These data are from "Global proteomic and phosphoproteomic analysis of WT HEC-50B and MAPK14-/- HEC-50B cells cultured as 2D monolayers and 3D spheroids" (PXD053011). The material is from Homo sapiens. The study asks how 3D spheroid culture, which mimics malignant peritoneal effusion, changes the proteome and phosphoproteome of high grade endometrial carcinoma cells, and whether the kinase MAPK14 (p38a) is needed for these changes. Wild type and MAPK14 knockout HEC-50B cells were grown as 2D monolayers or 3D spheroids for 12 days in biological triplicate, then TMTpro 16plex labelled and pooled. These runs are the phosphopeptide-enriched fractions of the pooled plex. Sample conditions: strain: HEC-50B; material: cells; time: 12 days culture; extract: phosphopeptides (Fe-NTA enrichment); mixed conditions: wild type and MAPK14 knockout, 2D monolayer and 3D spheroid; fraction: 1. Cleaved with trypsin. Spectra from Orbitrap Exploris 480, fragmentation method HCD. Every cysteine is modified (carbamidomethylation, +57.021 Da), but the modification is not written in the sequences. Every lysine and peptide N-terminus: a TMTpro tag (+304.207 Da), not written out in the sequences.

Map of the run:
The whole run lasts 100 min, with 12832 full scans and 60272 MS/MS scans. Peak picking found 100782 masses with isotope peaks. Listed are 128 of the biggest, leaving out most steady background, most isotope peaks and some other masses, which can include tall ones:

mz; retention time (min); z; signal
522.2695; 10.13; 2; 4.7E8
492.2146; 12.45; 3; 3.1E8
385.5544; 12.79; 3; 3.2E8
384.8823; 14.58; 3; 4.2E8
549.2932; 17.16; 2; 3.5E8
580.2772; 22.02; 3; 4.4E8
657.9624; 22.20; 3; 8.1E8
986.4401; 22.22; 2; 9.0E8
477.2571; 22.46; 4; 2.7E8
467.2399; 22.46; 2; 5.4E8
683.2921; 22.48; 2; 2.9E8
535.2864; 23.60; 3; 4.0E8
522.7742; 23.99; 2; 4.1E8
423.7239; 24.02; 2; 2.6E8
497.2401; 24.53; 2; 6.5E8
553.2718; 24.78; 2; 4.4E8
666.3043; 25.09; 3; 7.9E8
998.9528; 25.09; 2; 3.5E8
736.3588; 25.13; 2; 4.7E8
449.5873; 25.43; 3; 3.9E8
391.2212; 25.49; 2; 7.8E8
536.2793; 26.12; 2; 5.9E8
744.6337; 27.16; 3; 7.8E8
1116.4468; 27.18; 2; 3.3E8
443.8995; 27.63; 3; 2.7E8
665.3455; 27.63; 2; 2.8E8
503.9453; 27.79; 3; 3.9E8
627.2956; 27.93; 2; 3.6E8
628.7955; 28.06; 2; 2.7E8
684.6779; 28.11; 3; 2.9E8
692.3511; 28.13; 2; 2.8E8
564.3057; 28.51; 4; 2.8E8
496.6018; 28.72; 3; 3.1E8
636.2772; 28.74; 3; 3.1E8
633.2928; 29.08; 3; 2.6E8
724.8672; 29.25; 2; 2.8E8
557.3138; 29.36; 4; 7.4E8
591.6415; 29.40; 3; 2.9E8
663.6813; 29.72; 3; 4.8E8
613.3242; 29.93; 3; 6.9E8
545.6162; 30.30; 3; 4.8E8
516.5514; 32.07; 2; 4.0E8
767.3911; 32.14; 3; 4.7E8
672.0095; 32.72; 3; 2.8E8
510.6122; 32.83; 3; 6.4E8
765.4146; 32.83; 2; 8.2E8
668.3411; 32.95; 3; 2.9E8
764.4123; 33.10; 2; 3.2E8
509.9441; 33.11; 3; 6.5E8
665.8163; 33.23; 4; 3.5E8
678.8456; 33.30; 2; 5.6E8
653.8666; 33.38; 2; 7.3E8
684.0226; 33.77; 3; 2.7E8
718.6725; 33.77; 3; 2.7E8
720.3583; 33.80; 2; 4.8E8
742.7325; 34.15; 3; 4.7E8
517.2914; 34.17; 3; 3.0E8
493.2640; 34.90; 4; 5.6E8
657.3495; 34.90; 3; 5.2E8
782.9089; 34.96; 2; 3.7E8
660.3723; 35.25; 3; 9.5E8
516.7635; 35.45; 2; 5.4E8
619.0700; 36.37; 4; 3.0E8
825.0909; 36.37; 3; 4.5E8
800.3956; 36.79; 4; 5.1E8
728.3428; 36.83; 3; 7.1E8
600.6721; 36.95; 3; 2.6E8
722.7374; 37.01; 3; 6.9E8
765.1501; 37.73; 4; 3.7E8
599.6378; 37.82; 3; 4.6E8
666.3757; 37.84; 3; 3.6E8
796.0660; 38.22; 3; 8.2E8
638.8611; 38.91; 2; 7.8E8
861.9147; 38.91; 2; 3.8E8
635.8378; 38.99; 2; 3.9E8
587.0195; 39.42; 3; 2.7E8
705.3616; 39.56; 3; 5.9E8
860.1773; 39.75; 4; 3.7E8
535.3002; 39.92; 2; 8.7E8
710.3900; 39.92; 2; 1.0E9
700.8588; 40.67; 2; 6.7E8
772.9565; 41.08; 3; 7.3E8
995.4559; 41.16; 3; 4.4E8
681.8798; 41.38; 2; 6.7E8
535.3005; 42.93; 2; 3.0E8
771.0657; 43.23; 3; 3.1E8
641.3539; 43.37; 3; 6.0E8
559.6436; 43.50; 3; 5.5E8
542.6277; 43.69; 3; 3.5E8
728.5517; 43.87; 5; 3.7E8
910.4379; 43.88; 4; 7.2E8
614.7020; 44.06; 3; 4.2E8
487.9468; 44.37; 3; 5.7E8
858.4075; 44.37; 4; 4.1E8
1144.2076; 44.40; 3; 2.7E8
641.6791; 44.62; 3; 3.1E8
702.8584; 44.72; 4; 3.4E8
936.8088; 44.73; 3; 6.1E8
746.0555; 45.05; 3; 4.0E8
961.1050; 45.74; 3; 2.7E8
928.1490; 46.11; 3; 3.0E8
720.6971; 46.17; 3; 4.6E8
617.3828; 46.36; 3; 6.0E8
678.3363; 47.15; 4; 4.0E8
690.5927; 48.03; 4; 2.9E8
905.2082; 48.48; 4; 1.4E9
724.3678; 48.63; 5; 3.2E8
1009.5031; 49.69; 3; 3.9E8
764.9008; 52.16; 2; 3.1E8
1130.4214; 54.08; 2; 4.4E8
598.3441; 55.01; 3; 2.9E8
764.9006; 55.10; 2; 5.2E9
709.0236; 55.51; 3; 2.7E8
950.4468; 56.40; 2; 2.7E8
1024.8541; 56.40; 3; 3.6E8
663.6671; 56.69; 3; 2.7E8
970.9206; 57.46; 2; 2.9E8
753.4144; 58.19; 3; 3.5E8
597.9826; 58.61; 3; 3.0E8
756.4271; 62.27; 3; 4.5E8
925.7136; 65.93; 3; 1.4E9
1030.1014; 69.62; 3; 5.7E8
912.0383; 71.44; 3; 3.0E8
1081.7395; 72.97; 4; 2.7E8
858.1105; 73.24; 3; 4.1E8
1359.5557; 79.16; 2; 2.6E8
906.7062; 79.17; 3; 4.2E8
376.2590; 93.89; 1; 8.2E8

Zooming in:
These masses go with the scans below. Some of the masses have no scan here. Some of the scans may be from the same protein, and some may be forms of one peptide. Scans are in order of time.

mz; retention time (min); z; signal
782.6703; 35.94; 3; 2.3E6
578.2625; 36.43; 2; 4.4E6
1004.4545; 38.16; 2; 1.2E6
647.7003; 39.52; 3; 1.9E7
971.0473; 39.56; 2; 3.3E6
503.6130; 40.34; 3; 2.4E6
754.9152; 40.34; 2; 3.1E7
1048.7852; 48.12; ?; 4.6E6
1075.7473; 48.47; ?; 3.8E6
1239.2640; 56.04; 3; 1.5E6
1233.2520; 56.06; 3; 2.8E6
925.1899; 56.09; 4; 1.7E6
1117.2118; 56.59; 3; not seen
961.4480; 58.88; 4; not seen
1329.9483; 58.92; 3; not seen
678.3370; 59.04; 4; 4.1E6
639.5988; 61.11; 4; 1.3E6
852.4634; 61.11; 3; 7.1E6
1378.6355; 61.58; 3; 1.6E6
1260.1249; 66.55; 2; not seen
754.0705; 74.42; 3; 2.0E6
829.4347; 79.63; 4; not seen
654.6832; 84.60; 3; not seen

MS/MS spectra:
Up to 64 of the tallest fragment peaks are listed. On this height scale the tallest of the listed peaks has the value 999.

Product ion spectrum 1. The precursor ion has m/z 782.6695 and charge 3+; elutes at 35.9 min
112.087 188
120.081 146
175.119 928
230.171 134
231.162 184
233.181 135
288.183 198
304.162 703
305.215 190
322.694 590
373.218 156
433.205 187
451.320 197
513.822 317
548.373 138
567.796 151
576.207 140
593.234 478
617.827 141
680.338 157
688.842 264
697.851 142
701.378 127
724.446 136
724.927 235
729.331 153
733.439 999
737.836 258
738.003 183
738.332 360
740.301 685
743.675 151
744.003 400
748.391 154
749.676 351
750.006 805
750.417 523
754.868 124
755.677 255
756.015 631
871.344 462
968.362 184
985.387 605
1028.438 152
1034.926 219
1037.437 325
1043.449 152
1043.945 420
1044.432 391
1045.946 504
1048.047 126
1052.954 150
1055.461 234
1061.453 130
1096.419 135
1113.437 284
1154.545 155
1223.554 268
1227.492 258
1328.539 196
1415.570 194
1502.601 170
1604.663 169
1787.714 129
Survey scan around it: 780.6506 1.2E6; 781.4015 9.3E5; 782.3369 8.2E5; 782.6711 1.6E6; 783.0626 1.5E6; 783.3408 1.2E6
Top hit: RNS(ph)TSSTNQNMFCEER via the M+1 peak
P(correct): 0.98
Protein: GATOR1 complex protein DEPDC5 (DEPDC5, O75140)
Annotated peaks: 175.119 = y1; 304.162 = y2; 433.205 = y3; 593.234 = y4; 740.301 = y5; 871.344 = y6; 985.387 = y7; 1113.437 = y8; 1227.492 = y9; 1328.539 = y10; 1415.570 = y11; 1502.601 = y12; 231.162 = b1++; 288.183 = b2++; 737.836 = b10++; 576.207 = y4-NH3; 968.362 = y7-NH3; 1096.419 = y8-NH3; 322.694 = b3-H3PO4++; 373.218 = b4-H3PO4++; 567.796 = b8-H3PO4++; 688.842 = b10-H3PO4++; 749.676 = prec-H3PO4+++; 112.087 = immonium R-NH3; 120.081 = immonium F; 305.215 = cleaved tag; 738.332 = b10++ 13C; 750.006 = prec-H3PO4+++ 13C

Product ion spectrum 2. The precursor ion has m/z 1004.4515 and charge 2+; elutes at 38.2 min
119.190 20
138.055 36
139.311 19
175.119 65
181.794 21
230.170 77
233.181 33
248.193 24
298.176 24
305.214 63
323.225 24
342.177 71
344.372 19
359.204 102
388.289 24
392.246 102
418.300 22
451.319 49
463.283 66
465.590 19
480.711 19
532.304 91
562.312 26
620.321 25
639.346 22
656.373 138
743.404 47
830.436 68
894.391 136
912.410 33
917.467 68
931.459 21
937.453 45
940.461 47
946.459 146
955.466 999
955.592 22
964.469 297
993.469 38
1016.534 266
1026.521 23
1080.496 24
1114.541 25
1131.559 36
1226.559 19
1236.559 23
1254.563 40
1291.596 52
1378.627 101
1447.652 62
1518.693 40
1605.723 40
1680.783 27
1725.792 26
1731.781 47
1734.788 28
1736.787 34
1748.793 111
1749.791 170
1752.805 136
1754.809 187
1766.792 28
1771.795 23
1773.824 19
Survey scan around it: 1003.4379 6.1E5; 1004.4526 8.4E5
Top hit: SAS(ph)SCDVSSSPSLPSR
P(correct): 0.98
Protein: GATOR1 complex protein DEPDC5 (DEPDC5, O75140)
Annotated peaks: 175.119 = y1; 359.204 = y3; 656.373 = y6; 743.404 = y7; 830.436 = y8; 917.467 = y9; 1016.534 = y10; 1131.559 = y11; 1291.596 = y12; 1378.627 = y13; 392.246 = b1; 463.283 = b2; 342.177 = y3-NH3; 639.346 = y6-NH3; 1114.541 = y11-NH3; 1447.652 = y14-H3PO4; 1518.693 = y15-H3PO4; 532.304 = b3-H3PO4; 894.391 = b6-H3PO4; 993.469 = b7-H3PO4; 1080.496 = b8-H3PO4; 1254.563 = b10-H3PO4; 955.466 = prec-H3PO4++; 298.176 = int. PSL; 305.214 = cleaved tag

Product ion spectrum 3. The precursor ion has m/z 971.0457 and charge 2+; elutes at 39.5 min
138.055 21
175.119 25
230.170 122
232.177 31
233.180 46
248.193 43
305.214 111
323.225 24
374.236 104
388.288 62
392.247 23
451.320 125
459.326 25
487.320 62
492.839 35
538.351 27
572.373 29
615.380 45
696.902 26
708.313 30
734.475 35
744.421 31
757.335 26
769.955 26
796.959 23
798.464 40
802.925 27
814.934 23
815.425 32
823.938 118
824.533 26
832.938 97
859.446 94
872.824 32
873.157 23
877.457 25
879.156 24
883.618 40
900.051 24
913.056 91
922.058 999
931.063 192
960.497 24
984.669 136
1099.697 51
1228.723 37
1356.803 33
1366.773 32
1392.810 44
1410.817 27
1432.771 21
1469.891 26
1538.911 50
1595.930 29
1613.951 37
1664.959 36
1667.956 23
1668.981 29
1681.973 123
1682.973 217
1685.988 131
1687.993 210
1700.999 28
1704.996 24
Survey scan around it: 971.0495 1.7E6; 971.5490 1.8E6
Top hit: S(ph)IQEDTKK
P(correct): 0.99
Protein: EH domain-binding protein 1 (EHBP1, Q8NDI1)
Annotated peaks: 451.320 = y1; 883.618 = y2; 984.669 = y3; 1099.697 = y4; 1228.723 = y5; 1356.803 = y6; 1469.891 = y7; 487.320 = b2-H3PO4; 615.380 = b3-H3PO4; 744.421 = b4-H3PO4; 859.446 = b5-H3PO4; 960.497 = b6-H3PO4; 1392.810 = b7-H3PO4; 696.902 = b7-H3PO4++; 922.058 = prec-H3PO4++; 305.214 = cleaved tag

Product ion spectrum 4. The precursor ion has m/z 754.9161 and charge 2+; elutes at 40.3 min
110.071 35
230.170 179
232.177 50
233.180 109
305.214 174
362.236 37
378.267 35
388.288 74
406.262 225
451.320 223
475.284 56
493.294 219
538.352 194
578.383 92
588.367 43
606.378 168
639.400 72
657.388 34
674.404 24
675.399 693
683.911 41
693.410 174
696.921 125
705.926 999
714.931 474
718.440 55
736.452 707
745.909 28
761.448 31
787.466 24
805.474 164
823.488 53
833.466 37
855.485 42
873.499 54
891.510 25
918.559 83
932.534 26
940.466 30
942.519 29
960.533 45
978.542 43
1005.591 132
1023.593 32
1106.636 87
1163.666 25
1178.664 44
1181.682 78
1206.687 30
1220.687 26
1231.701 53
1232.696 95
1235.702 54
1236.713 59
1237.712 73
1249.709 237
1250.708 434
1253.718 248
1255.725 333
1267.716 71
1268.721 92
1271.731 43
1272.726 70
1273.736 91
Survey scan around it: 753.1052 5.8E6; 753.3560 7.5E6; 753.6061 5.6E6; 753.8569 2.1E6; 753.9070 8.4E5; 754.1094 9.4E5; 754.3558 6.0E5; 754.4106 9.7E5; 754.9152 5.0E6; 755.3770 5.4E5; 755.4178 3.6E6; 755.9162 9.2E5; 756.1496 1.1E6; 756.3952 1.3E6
Top hit: TSLS(ph)PTSK
P(correct): 0.99
Protein: EH domain-binding protein 1 (EHBP1, Q8NDI1)
Annotated peaks: 451.320 = y1; 538.352 = y2; 639.400 = y3; 736.452 = y4; 406.262 = b1; 493.294 = b2; 606.378 = b3; 718.440 = y4-H2O; 805.474 = y5-H3PO4; 918.559 = y6-H3PO4; 1005.591 = y7-H3PO4; 475.284 = b2-H2O; 588.367 = b3-H2O; 675.399 = b4-H3PO4; 873.499 = b6-H3PO4; 960.533 = b7-H3PO4; 378.267 = a1; 578.383 = a3; 705.926 = prec-H3PO4++; 745.909 = prec-H2O++; 305.214 = cleaved tag

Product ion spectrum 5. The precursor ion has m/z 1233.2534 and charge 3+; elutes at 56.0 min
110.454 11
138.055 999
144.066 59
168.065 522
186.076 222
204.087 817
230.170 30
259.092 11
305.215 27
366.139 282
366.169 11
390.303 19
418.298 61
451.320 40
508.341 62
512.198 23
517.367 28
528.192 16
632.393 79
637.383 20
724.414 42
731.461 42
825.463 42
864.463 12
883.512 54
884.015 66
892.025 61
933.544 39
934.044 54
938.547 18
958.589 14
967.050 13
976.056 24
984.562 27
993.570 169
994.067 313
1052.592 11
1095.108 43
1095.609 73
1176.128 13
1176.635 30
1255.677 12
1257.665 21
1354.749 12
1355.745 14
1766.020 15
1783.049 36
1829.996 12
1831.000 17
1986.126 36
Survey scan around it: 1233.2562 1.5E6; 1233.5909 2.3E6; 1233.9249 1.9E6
Top hit: IVDVNLTSEGK with an N-glycan of about 1915 Da, composition not settled
P(correct): 0.90
Protein: Transmembrane 9 superfamily member 3 (TM9SF3, Q9HD45)
Annotated peaks: 451.320 = y1; 508.341 = y2; 637.383 = y3; 724.414 = y4; 825.463 = y5; 938.547 = y6; 1052.592 = y7; 418.298 = b1; 517.367 = b2; 632.393 = b3; 731.461 = b4; 958.589 = b6; 390.303 = a1; 138.055 = ox HexNAc fragment; 144.066 = ox HexNAc fragment; 168.065 = ox HexNAc-2H2O; 186.076 = ox HexNAc-H2O; 204.087 = ox HexNAc; 366.139 = ox HexHexNAc; 512.198 = ox HexHexNAcFuc; 528.192 = ox Hex2HexNAc; 892.025 = Y0++; 993.570 = Y1++; 1095.108 = Y2++; 1176.128 = Y3++; 1783.049 = Y0; 1986.126 = Y1; 305.215 = cleaved tag; 994.067 = Y1++ 13C; 1095.609 = Y2++ 13C; 1176.635 = Y3++ 13C

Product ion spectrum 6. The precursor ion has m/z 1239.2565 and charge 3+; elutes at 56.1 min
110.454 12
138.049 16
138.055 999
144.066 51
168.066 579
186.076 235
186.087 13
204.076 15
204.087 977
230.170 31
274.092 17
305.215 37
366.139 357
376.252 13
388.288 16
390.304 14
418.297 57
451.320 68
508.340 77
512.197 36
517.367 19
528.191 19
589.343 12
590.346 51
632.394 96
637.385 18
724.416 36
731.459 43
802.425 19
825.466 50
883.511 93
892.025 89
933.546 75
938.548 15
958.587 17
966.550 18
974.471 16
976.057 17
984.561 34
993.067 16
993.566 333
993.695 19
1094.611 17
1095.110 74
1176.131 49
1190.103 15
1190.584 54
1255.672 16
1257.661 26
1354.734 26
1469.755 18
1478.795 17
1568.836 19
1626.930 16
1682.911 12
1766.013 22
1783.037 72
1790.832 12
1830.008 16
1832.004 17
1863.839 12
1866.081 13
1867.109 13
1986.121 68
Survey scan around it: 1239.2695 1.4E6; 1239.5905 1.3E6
Top hit: IVDVN(HexNAc4Hex6Fuc1)LTSEGK via the M+2 peak
P(correct): 0.90
Protein: Transmembrane 9 superfamily member 3 (TM9SF3, Q9HD45)
Annotated peaks: 451.320 = y1; 508.340 = y2; 637.385 = y3; 724.416 = y4; 825.466 = y5; 938.548 = y6; 418.297 = b1; 517.367 = b2; 632.394 = b3; 731.459 = b4; 958.587 = b6; 390.304 = a1; 138.055 = ox HexNAc fragment; 144.066 = ox HexNAc fragment; 168.066 = ox HexNAc-2H2O; 186.076 = ox HexNAc-H2O; 204.087 = ox HexNAc; 366.139 = ox HexHexNAc; 512.197 = ox HexHexNAcFuc; 528.191 = ox Hex2HexNAc; 892.025 = Y0++; 993.566 = Y1++; 1095.110 = Y2++; 1176.131 = Y3++; 1783.037 = Y0; 1986.121 = Y1; 305.215 = cleaved tag

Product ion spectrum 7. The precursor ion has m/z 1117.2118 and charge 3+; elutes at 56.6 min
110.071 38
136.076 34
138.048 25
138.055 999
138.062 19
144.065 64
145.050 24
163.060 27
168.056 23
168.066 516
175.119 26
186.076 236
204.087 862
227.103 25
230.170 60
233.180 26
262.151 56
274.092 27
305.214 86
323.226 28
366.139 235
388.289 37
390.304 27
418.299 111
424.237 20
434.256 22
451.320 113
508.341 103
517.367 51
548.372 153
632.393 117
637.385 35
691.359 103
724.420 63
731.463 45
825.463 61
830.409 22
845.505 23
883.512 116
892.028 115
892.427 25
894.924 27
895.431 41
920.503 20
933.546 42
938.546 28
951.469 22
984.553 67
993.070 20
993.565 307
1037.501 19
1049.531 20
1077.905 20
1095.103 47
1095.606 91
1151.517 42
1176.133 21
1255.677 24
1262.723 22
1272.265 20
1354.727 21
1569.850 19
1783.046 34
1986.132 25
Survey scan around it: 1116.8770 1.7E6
Top hit: IVDVNLTSEGK plus an N-glycan near 1566 Da; its composition is open, taking the precursor as the M+1 isotope peak
P(correct): 0.90
Protein: Transmembrane 9 superfamily member 3 (TM9SF3, Q9HD45)
Annotated peaks: 451.320 = y1; 508.341 = y2; 637.385 = y3; 724.420 = y4; 825.463 = y5; 938.546 = y6; 418.299 = b1; 517.367 = b2; 632.393 = b3; 731.463 = b4; 845.505 = b5; 390.304 = a1; 138.055 = ox HexNAc fragment; 144.065 = ox HexNAc fragment; 168.066 = ox HexNAc-2H2O; 186.076 = ox HexNAc-H2O; 204.087 = ox HexNAc; 366.139 = ox HexHexNAc; 892.028 = Y0++; 993.565 = Y1++; 1095.103 = Y2++; 1176.133 = Y3++; 1783.046 = Y0; 1986.132 = Y1; 305.214 = cleaved tag; 1095.606 = Y2++ 13C

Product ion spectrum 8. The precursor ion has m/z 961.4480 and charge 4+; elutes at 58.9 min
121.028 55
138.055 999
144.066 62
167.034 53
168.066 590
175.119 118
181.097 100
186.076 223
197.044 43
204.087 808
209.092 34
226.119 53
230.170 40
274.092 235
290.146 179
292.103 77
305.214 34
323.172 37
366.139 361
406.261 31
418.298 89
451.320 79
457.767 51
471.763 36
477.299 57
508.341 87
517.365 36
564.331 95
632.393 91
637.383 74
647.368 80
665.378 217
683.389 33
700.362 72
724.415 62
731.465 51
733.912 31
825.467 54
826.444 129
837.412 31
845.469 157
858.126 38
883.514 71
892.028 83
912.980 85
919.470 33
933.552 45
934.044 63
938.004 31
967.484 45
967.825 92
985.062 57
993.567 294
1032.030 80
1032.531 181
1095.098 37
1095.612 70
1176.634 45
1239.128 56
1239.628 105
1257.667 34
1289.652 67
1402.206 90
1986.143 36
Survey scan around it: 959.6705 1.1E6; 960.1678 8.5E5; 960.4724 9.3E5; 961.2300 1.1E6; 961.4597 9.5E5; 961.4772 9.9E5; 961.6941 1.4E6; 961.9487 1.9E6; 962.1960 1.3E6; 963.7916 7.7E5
Top hit: IVDVN(HexNAc4Hex5Fuc1NeuAc1)LTSEGK
P(correct): 0.90
Protein: Transmembrane 9 superfamily member 3 (TM9SF3, Q9HD45)
Annotated peaks: 451.320 = y1; 508.341 = y2; 637.383 = y3; 724.415 = y4; 825.467 = y5; 418.298 = b1; 517.365 = b2; 632.393 = b3; 731.465 = b4; 138.055 = ox HexNAc fragment; 144.066 = ox HexNAc fragment; 168.066 = ox HexNAc-2H2O; 186.076 = ox HexNAc-H2O; 204.087 = ox HexNAc; 274.092 = ox NeuAc-H2O; 292.103 = ox NeuAc; 366.139 = ox HexHexNAc; 892.028 = Y0++; 993.567 = Y1++; 1095.098 = Y2++; 305.214 = cleaved tag

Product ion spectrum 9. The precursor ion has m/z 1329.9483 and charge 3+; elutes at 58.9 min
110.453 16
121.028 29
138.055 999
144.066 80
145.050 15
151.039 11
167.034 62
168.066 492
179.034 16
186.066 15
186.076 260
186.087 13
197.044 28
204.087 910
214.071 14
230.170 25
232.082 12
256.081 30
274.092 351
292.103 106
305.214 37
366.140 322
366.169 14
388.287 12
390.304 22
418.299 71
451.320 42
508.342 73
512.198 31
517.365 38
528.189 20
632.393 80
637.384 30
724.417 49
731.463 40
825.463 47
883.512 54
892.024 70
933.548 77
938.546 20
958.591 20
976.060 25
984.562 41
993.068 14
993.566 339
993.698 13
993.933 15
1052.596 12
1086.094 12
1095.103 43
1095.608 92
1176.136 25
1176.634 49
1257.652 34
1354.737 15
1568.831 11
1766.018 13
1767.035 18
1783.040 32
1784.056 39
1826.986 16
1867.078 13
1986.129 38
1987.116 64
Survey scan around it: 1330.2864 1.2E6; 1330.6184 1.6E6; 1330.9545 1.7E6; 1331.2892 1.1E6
Top hit: IVDVNLTSEGK with an N-glycan of about 2205 Da, composition not settled
P(correct): 0.90
Protein: Transmembrane 9 superfamily member 3 (TM9SF3, Q9HD45)
Annotated peaks: 451.320 = y1; 508.342 = y2; 637.384 = y3; 724.417 = y4; 825.463 = y5; 938.546 = y6; 1052.596 = y7; 418.299 = b1; 517.365 = b2; 632.393 = b3; 731.463 = b4; 958.591 = b6; 390.304 = a1; 138.055 = ox HexNAc fragment; 144.066 = ox HexNAc fragment; 168.066 = ox HexNAc-2H2O; 186.076 = ox HexNAc-H2O; 204.087 = ox HexNAc; 274.092 = ox NeuAc-H2O; 292.103 = ox NeuAc; 366.140 = ox HexHexNAc; 528.189 = ox Hex2HexNAc; 892.024 = Y0++; 993.566 = Y1++; 1095.103 = Y2++; 1176.136 = Y3++; 1783.040 = Y0; 1986.129 = Y1; 305.214 = cleaved tag; 1095.608 = Y2++ 13C; 1176.634 = Y3++ 13C; 1784.056 = Y0 13C; 1987.116 = Y1 13C

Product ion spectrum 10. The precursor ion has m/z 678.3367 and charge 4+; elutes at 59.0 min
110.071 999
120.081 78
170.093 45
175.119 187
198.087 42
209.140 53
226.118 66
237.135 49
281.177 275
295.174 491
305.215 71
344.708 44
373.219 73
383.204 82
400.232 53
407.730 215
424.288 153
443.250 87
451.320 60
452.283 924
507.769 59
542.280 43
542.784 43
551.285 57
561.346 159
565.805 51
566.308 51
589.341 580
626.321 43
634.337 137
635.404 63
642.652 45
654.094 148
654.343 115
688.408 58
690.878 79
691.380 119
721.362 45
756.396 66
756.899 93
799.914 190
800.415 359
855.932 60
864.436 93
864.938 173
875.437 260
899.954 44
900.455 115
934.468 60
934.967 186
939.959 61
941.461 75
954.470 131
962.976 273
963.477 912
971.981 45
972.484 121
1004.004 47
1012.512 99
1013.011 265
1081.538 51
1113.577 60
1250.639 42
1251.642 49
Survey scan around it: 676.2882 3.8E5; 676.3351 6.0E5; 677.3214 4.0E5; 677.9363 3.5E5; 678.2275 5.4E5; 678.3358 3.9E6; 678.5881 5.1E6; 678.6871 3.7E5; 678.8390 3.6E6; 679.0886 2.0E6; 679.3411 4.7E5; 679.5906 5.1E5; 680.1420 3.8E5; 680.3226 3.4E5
Top hit: FHVGS(ph)AESMLHVRPGGYTPQR
P(correct): 0.99
Protein: GATOR1 complex protein DEPDC5 (DEPDC5, O75140)
Annotated peaks: 175.119 = y1; 400.232 = y3; 721.362 = y6; 875.437 = y8; 565.805 = y10++; 634.337 = y11++; 690.878 = y12++; 756.396 = y13++; 799.914 = y14++; 864.436 = y15++; 899.954 = y16++; 452.283 = b1; 589.341 = b2; 295.174 = b2++; 688.408 = b3; 344.708 = b3++; 373.219 = b4++; 383.204 = y3-NH3; 1113.577 = y10-NH3; 1250.639 = y11-NH3; 934.468 = y17-H3PO4++; 962.976 = y18-H3PO4++; 1012.512 = y19-H3PO4++; 407.730 = b5-H3PO4++; 443.250 = b6-H3PO4++; 507.769 = b7-H3PO4++; 551.285 = b8-H3PO4++; 424.288 = a1; 561.346 = a2; 209.140 = int. HV-CO; 226.118 = int. PQ; 237.135 = int. HV; 110.071 = immonium H; 120.081 = immonium F; 305.215 = cleaved tag; 566.308 = y10++ 13C; 691.380 = y12++ 13C; 756.899 = y13++ 13C; 800.415 = y14++ 13C; 864.938 = y15++ 13C; 1251.642 = y11-NH3 13C

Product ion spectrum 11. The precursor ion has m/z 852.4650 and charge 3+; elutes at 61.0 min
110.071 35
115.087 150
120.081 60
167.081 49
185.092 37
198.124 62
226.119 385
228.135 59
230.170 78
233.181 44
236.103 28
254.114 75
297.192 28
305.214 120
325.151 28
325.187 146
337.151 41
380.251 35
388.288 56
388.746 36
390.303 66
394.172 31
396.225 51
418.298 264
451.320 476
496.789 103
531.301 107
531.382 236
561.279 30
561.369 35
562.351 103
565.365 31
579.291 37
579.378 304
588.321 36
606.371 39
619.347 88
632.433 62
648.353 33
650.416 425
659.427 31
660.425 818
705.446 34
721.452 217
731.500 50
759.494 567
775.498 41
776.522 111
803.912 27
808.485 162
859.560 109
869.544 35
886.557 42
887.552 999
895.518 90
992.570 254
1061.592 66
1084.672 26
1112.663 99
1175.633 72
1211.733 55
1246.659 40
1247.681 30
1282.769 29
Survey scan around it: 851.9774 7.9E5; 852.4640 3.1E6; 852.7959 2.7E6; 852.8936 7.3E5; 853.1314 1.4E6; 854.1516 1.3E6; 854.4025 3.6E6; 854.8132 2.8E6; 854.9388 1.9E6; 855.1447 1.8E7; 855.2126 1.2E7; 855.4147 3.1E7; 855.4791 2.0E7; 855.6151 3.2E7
Top hit: LLEVQPQVANS(ph)PSSAAQK
P(correct): 0.99
Protein: EH domain-binding protein 1 (EHBP1, Q8NDI1)
Annotated peaks: 451.320 = y1; 579.378 = y2; 650.416 = y3; 721.452 = y4; 808.485 = y5; 895.518 = y6; 992.570 = y7; 496.789 = y7++; 418.298 = b1; 531.382 = b2; 660.425 = b3; 759.494 = b4; 887.552 = b5; 1112.663 = b7; 1211.733 = b8; 1282.769 = b9; 561.369 = y2-H2O; 562.351 = y2-NH3; 1061.592 = y8-H3PO4; 531.301 = y8-H3PO4++; 1175.633 = y9-H3PO4; 588.321 = y9-H3PO4++; 869.544 = b5-H2O; 390.303 = a1; 632.433 = a3; 731.500 = a4; 859.560 = a5; 1084.672 = a7; 167.081 = int. PS-H2O; 185.092 = int. PS; 198.124 = int. QP-CO; 226.119 = int. QP; 228.135 = int. VQ; 325.187 = int. VQP; 396.225 = int. PQVA; 305.214 = cleaved tag

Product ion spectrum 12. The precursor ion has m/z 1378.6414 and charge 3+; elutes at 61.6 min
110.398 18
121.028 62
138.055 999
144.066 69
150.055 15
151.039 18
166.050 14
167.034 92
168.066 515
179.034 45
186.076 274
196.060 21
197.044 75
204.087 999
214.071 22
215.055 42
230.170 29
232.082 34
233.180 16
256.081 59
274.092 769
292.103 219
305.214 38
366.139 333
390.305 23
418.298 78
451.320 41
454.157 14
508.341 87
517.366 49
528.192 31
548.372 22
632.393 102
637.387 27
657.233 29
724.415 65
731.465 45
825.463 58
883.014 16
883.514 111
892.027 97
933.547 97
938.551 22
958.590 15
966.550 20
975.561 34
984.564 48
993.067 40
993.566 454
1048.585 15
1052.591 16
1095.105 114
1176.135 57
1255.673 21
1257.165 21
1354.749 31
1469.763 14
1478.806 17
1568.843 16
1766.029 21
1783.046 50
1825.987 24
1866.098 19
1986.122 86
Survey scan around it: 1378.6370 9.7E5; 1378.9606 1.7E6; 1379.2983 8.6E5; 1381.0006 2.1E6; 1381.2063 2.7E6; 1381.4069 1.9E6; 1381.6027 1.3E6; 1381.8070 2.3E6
Top hit: IVDVNLTSEGK carrying about 2351 Da of N-glycan of unsettled composition
P(correct): 0.90
Protein: Transmembrane 9 superfamily member 3 (TM9SF3, Q9HD45)
Annotated peaks: 451.320 = y1; 508.341 = y2; 637.387 = y3; 724.415 = y4; 825.463 = y5; 938.551 = y6; 1052.591 = y7; 418.298 = b1; 517.366 = b2; 632.393 = b3; 731.465 = b4; 958.590 = b6; 390.305 = a1; 138.055 = ox HexNAc fragment; 144.066 = ox HexNAc fragment; 168.066 = ox HexNAc-2H2O; 186.076 = ox HexNAc-H2O; 204.087 = ox HexNAc; 274.092 = ox NeuAc-H2O; 292.103 = ox NeuAc; 366.139 = ox HexHexNAc; 528.192 = ox Hex2HexNAc; 657.233 = ox HexHexNAcNeuAc; 892.027 = Y0++; 993.566 = Y1++; 1095.105 = Y2++; 1176.135 = Y3++; 1257.165 = Y4++; 1783.046 = Y0; 1986.122 = Y1; 305.214 = cleaved tag

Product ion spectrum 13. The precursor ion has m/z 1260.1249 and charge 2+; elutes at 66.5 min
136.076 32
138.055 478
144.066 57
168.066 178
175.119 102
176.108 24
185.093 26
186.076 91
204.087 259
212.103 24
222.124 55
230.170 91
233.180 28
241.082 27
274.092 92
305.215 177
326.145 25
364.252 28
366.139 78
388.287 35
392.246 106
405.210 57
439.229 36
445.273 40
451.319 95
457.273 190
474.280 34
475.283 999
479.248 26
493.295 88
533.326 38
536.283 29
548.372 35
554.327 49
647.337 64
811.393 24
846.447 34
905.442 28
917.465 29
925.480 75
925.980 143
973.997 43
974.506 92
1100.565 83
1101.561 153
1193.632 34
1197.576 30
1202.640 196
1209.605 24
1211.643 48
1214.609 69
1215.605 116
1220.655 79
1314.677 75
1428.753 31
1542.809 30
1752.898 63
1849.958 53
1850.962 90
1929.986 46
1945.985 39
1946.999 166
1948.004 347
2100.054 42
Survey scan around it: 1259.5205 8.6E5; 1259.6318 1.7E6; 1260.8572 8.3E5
Top hit: ST(ph)PPPNN(deam)LVNPVQELETER
P(correct): 0.30
Other contenders: ST(ph)PPPN(deam)NLVNPVQELETER, 0.30; ST(ph)PPPNNLVN(deam)PVQELETER, 0.20; ST(ph)PPPNNLVNPVQ(deam)ELETER, 0.05
Protein: EH domain-binding protein 1 (EHBP1, Q8NDI1)
Annotated peaks for the first candidate: 175.119 = y1; 405.210 = y3; 647.337 = y5; 1100.565 = y9; 1214.609 = y10; 1752.898 = y15; 1849.958 = y16; 925.480 = y16++; 1946.999 = y17; 973.997 = y17++; 392.246 = b1; 1197.576 = y10-NH3; 1929.986 = y17-NH3; 475.283 = b2-H3PO4; 364.252 = a1; 439.229 = int. NPVQ; 305.215 = cleaved tag; 925.980 = y16++ 13C; 974.506 = y17++ 13C; 1850.962 = y16 13C; 1948.004 = y17 13C

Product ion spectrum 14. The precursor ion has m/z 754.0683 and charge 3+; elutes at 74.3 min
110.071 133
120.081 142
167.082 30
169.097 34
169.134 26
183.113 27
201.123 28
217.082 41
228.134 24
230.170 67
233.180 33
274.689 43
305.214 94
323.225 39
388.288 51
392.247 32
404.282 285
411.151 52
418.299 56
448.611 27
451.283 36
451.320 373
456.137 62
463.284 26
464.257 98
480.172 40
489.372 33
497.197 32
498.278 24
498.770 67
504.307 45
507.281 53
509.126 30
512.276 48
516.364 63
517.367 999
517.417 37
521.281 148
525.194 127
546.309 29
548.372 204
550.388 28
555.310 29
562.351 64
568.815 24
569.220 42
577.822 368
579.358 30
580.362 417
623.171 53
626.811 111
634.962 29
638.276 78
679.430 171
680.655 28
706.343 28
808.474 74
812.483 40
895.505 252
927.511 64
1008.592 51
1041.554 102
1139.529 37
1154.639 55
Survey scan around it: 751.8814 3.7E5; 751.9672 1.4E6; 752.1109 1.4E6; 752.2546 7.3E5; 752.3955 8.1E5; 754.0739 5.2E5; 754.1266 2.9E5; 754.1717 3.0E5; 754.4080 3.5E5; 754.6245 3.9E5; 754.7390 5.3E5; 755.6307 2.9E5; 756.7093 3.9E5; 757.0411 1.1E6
Top hit: VIPS(ph)EDNLISEVEK
P(correct): 0.99
Protein: Phosphatidate phosphatase LPIN2 (LPIN2, Q92539)
Annotated peaks: 451.320 = y1; 580.362 = y2; 679.430 = y3; 808.474 = y4; 895.505 = y5; 1008.592 = y6; 404.282 = b1; 517.367 = b2; 1139.529 = b7; 562.351 = y2-H2O; 812.483 = b5-H3PO4; 927.511 = b6-H3PO4; 1041.554 = b7-H3PO4; 1154.639 = b8-H3PO4; 489.372 = a2; 183.113 = int. IS-H2O; 201.123 = int. IS; 217.082 = int. SE; 228.134 = int. NL; 509.126 = int. PS(ph)ED; 623.171 = int. PS(ph)EDN; 305.214 = cleaved tag

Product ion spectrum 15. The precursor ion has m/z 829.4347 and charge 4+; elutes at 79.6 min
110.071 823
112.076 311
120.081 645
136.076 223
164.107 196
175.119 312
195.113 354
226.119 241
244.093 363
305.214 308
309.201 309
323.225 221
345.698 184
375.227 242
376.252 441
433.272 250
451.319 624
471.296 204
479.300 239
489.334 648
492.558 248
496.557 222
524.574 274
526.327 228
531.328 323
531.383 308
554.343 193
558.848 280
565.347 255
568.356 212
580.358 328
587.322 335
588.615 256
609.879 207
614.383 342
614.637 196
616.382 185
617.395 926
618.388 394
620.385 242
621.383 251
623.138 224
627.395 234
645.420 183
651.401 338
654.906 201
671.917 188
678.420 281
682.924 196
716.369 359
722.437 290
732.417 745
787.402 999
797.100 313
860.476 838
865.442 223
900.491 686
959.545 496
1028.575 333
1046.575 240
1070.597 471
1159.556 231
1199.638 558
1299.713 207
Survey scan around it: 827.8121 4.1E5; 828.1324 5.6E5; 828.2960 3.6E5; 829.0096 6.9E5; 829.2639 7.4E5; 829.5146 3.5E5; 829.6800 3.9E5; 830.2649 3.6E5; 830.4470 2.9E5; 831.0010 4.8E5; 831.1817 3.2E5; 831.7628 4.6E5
Top hit: ALQDQVSIQSADAQEQVEGLLAENNALR
P(correct): 0.99
Protein: GRIP1-associated protein 1 (GRIPAP1, Q4V328)
Annotated peaks: 175.119 = y1; 587.322 = y5; 716.369 = y6; 787.402 = y7; 900.491 = y8; 1070.597 = y10; 1199.638 = y11; 376.252 = b1; 489.334 = b2; 617.395 = b3; 732.417 = b4; 860.476 = b5; 959.545 = b6; 1046.575 = b7; 1028.575 = b7-H2O; 305.214 = cleaved tag

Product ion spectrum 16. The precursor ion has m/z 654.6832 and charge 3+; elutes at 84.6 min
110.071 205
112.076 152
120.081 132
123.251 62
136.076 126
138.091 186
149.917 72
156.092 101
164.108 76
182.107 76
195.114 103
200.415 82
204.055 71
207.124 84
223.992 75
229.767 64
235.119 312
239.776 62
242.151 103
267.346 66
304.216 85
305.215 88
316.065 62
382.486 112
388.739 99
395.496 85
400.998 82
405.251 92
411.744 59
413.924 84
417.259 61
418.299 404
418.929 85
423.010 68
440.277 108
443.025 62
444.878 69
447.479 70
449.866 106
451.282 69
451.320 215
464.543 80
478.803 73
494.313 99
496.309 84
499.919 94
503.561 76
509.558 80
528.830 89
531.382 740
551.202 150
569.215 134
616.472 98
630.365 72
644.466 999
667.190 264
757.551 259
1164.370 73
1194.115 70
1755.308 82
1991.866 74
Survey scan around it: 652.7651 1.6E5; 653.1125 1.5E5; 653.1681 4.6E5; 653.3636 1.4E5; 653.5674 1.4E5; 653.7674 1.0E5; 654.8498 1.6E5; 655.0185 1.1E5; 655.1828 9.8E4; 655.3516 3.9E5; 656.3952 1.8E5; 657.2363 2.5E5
Top hit: unassigned

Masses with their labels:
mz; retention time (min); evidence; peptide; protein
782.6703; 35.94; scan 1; RNS(ph)TSSTNQNMFCEER via the M+1 peak; DEPDC5
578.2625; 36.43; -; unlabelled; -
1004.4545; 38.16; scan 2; SAS(ph)SCDVSSSPSLPSR; DEPDC5
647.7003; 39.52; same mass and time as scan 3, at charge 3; S(ph)IQEDTKK; EHBP1
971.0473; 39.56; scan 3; S(ph)IQEDTKK; EHBP1
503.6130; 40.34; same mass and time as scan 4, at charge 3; TSLS(ph)PTSK; EHBP1
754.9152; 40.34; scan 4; TSLS(ph)PTSK; EHBP1
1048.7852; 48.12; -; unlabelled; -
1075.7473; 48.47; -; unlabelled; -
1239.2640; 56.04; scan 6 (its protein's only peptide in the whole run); IVDVN(HexNAc4Hex6Fuc1)LTSEGK via the M+2 peak; TM9SF3 (rests on one peptide)
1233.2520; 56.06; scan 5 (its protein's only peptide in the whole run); IVDVNLTSEGK, glycosylated (about 1915 Da of glycan, composition uncertain); TM9SF3 (rests on one peptide)
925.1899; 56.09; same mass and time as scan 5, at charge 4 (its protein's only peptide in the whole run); IVDVNLTSEGK with an N-glycan of about 1915 Da, composition not settled; TM9SF3 (rests on one peptide)
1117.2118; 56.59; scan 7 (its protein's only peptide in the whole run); IVDVNLTSEGK carrying about 1566 Da of N-glycan of unsettled composition, taking the precursor as the M+1 isotope peak; TM9SF3 (rests on one peptide)
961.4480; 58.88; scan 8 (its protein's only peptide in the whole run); IVDVN(HexNAc4Hex5Fuc1NeuAc1)LTSEGK; TM9SF3 (rests on one peptide)
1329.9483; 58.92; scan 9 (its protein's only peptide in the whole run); IVDVNLTSEGK carrying about 2205 Da of N-glycan of unsettled composition; TM9SF3 (rests on one peptide)
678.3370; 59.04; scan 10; FHVGS(ph)AESMLHVRPGGYTPQR; DEPDC5
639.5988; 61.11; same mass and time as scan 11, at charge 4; LLEVQPQVANS(ph)PSSAAQK; EHBP1
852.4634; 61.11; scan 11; LLEVQPQVANS(ph)PSSAAQK; EHBP1
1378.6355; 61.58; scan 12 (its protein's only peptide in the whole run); IVDVNLTSEGK with an N-glycan of about 2351 Da, composition not settled; TM9SF3 (rests on one peptide)
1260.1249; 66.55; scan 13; ST(ph)PPPNN(deam)LVNPVQELETER (uncertain); EHBP1
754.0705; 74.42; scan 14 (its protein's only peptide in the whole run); VIPS(ph)EDNLISEVEK; LPIN2 (rests on one peptide)
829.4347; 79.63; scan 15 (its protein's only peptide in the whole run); ALQDQVSIQSADAQEQVEGLLAENNALR; GRIPAP1 (rests on one peptide)
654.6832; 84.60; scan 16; unlabelled; -

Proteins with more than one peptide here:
- Scans 1, 2 and 10: 3 peptides of GATOR1 complex protein DEPDC5 (DEPDC5, O75140). These scans cover residues 494-509, 575-595 and 1528-1543 of its 1603 residues.
- Scans 3, 4, 11 and 13: 4 peptides of EH domain-binding protein 1 (EHBP1, Q8NDI1). These scans cover residues 377-395, 756-763, 954-971 and 1035-1042 of its 1231 residues.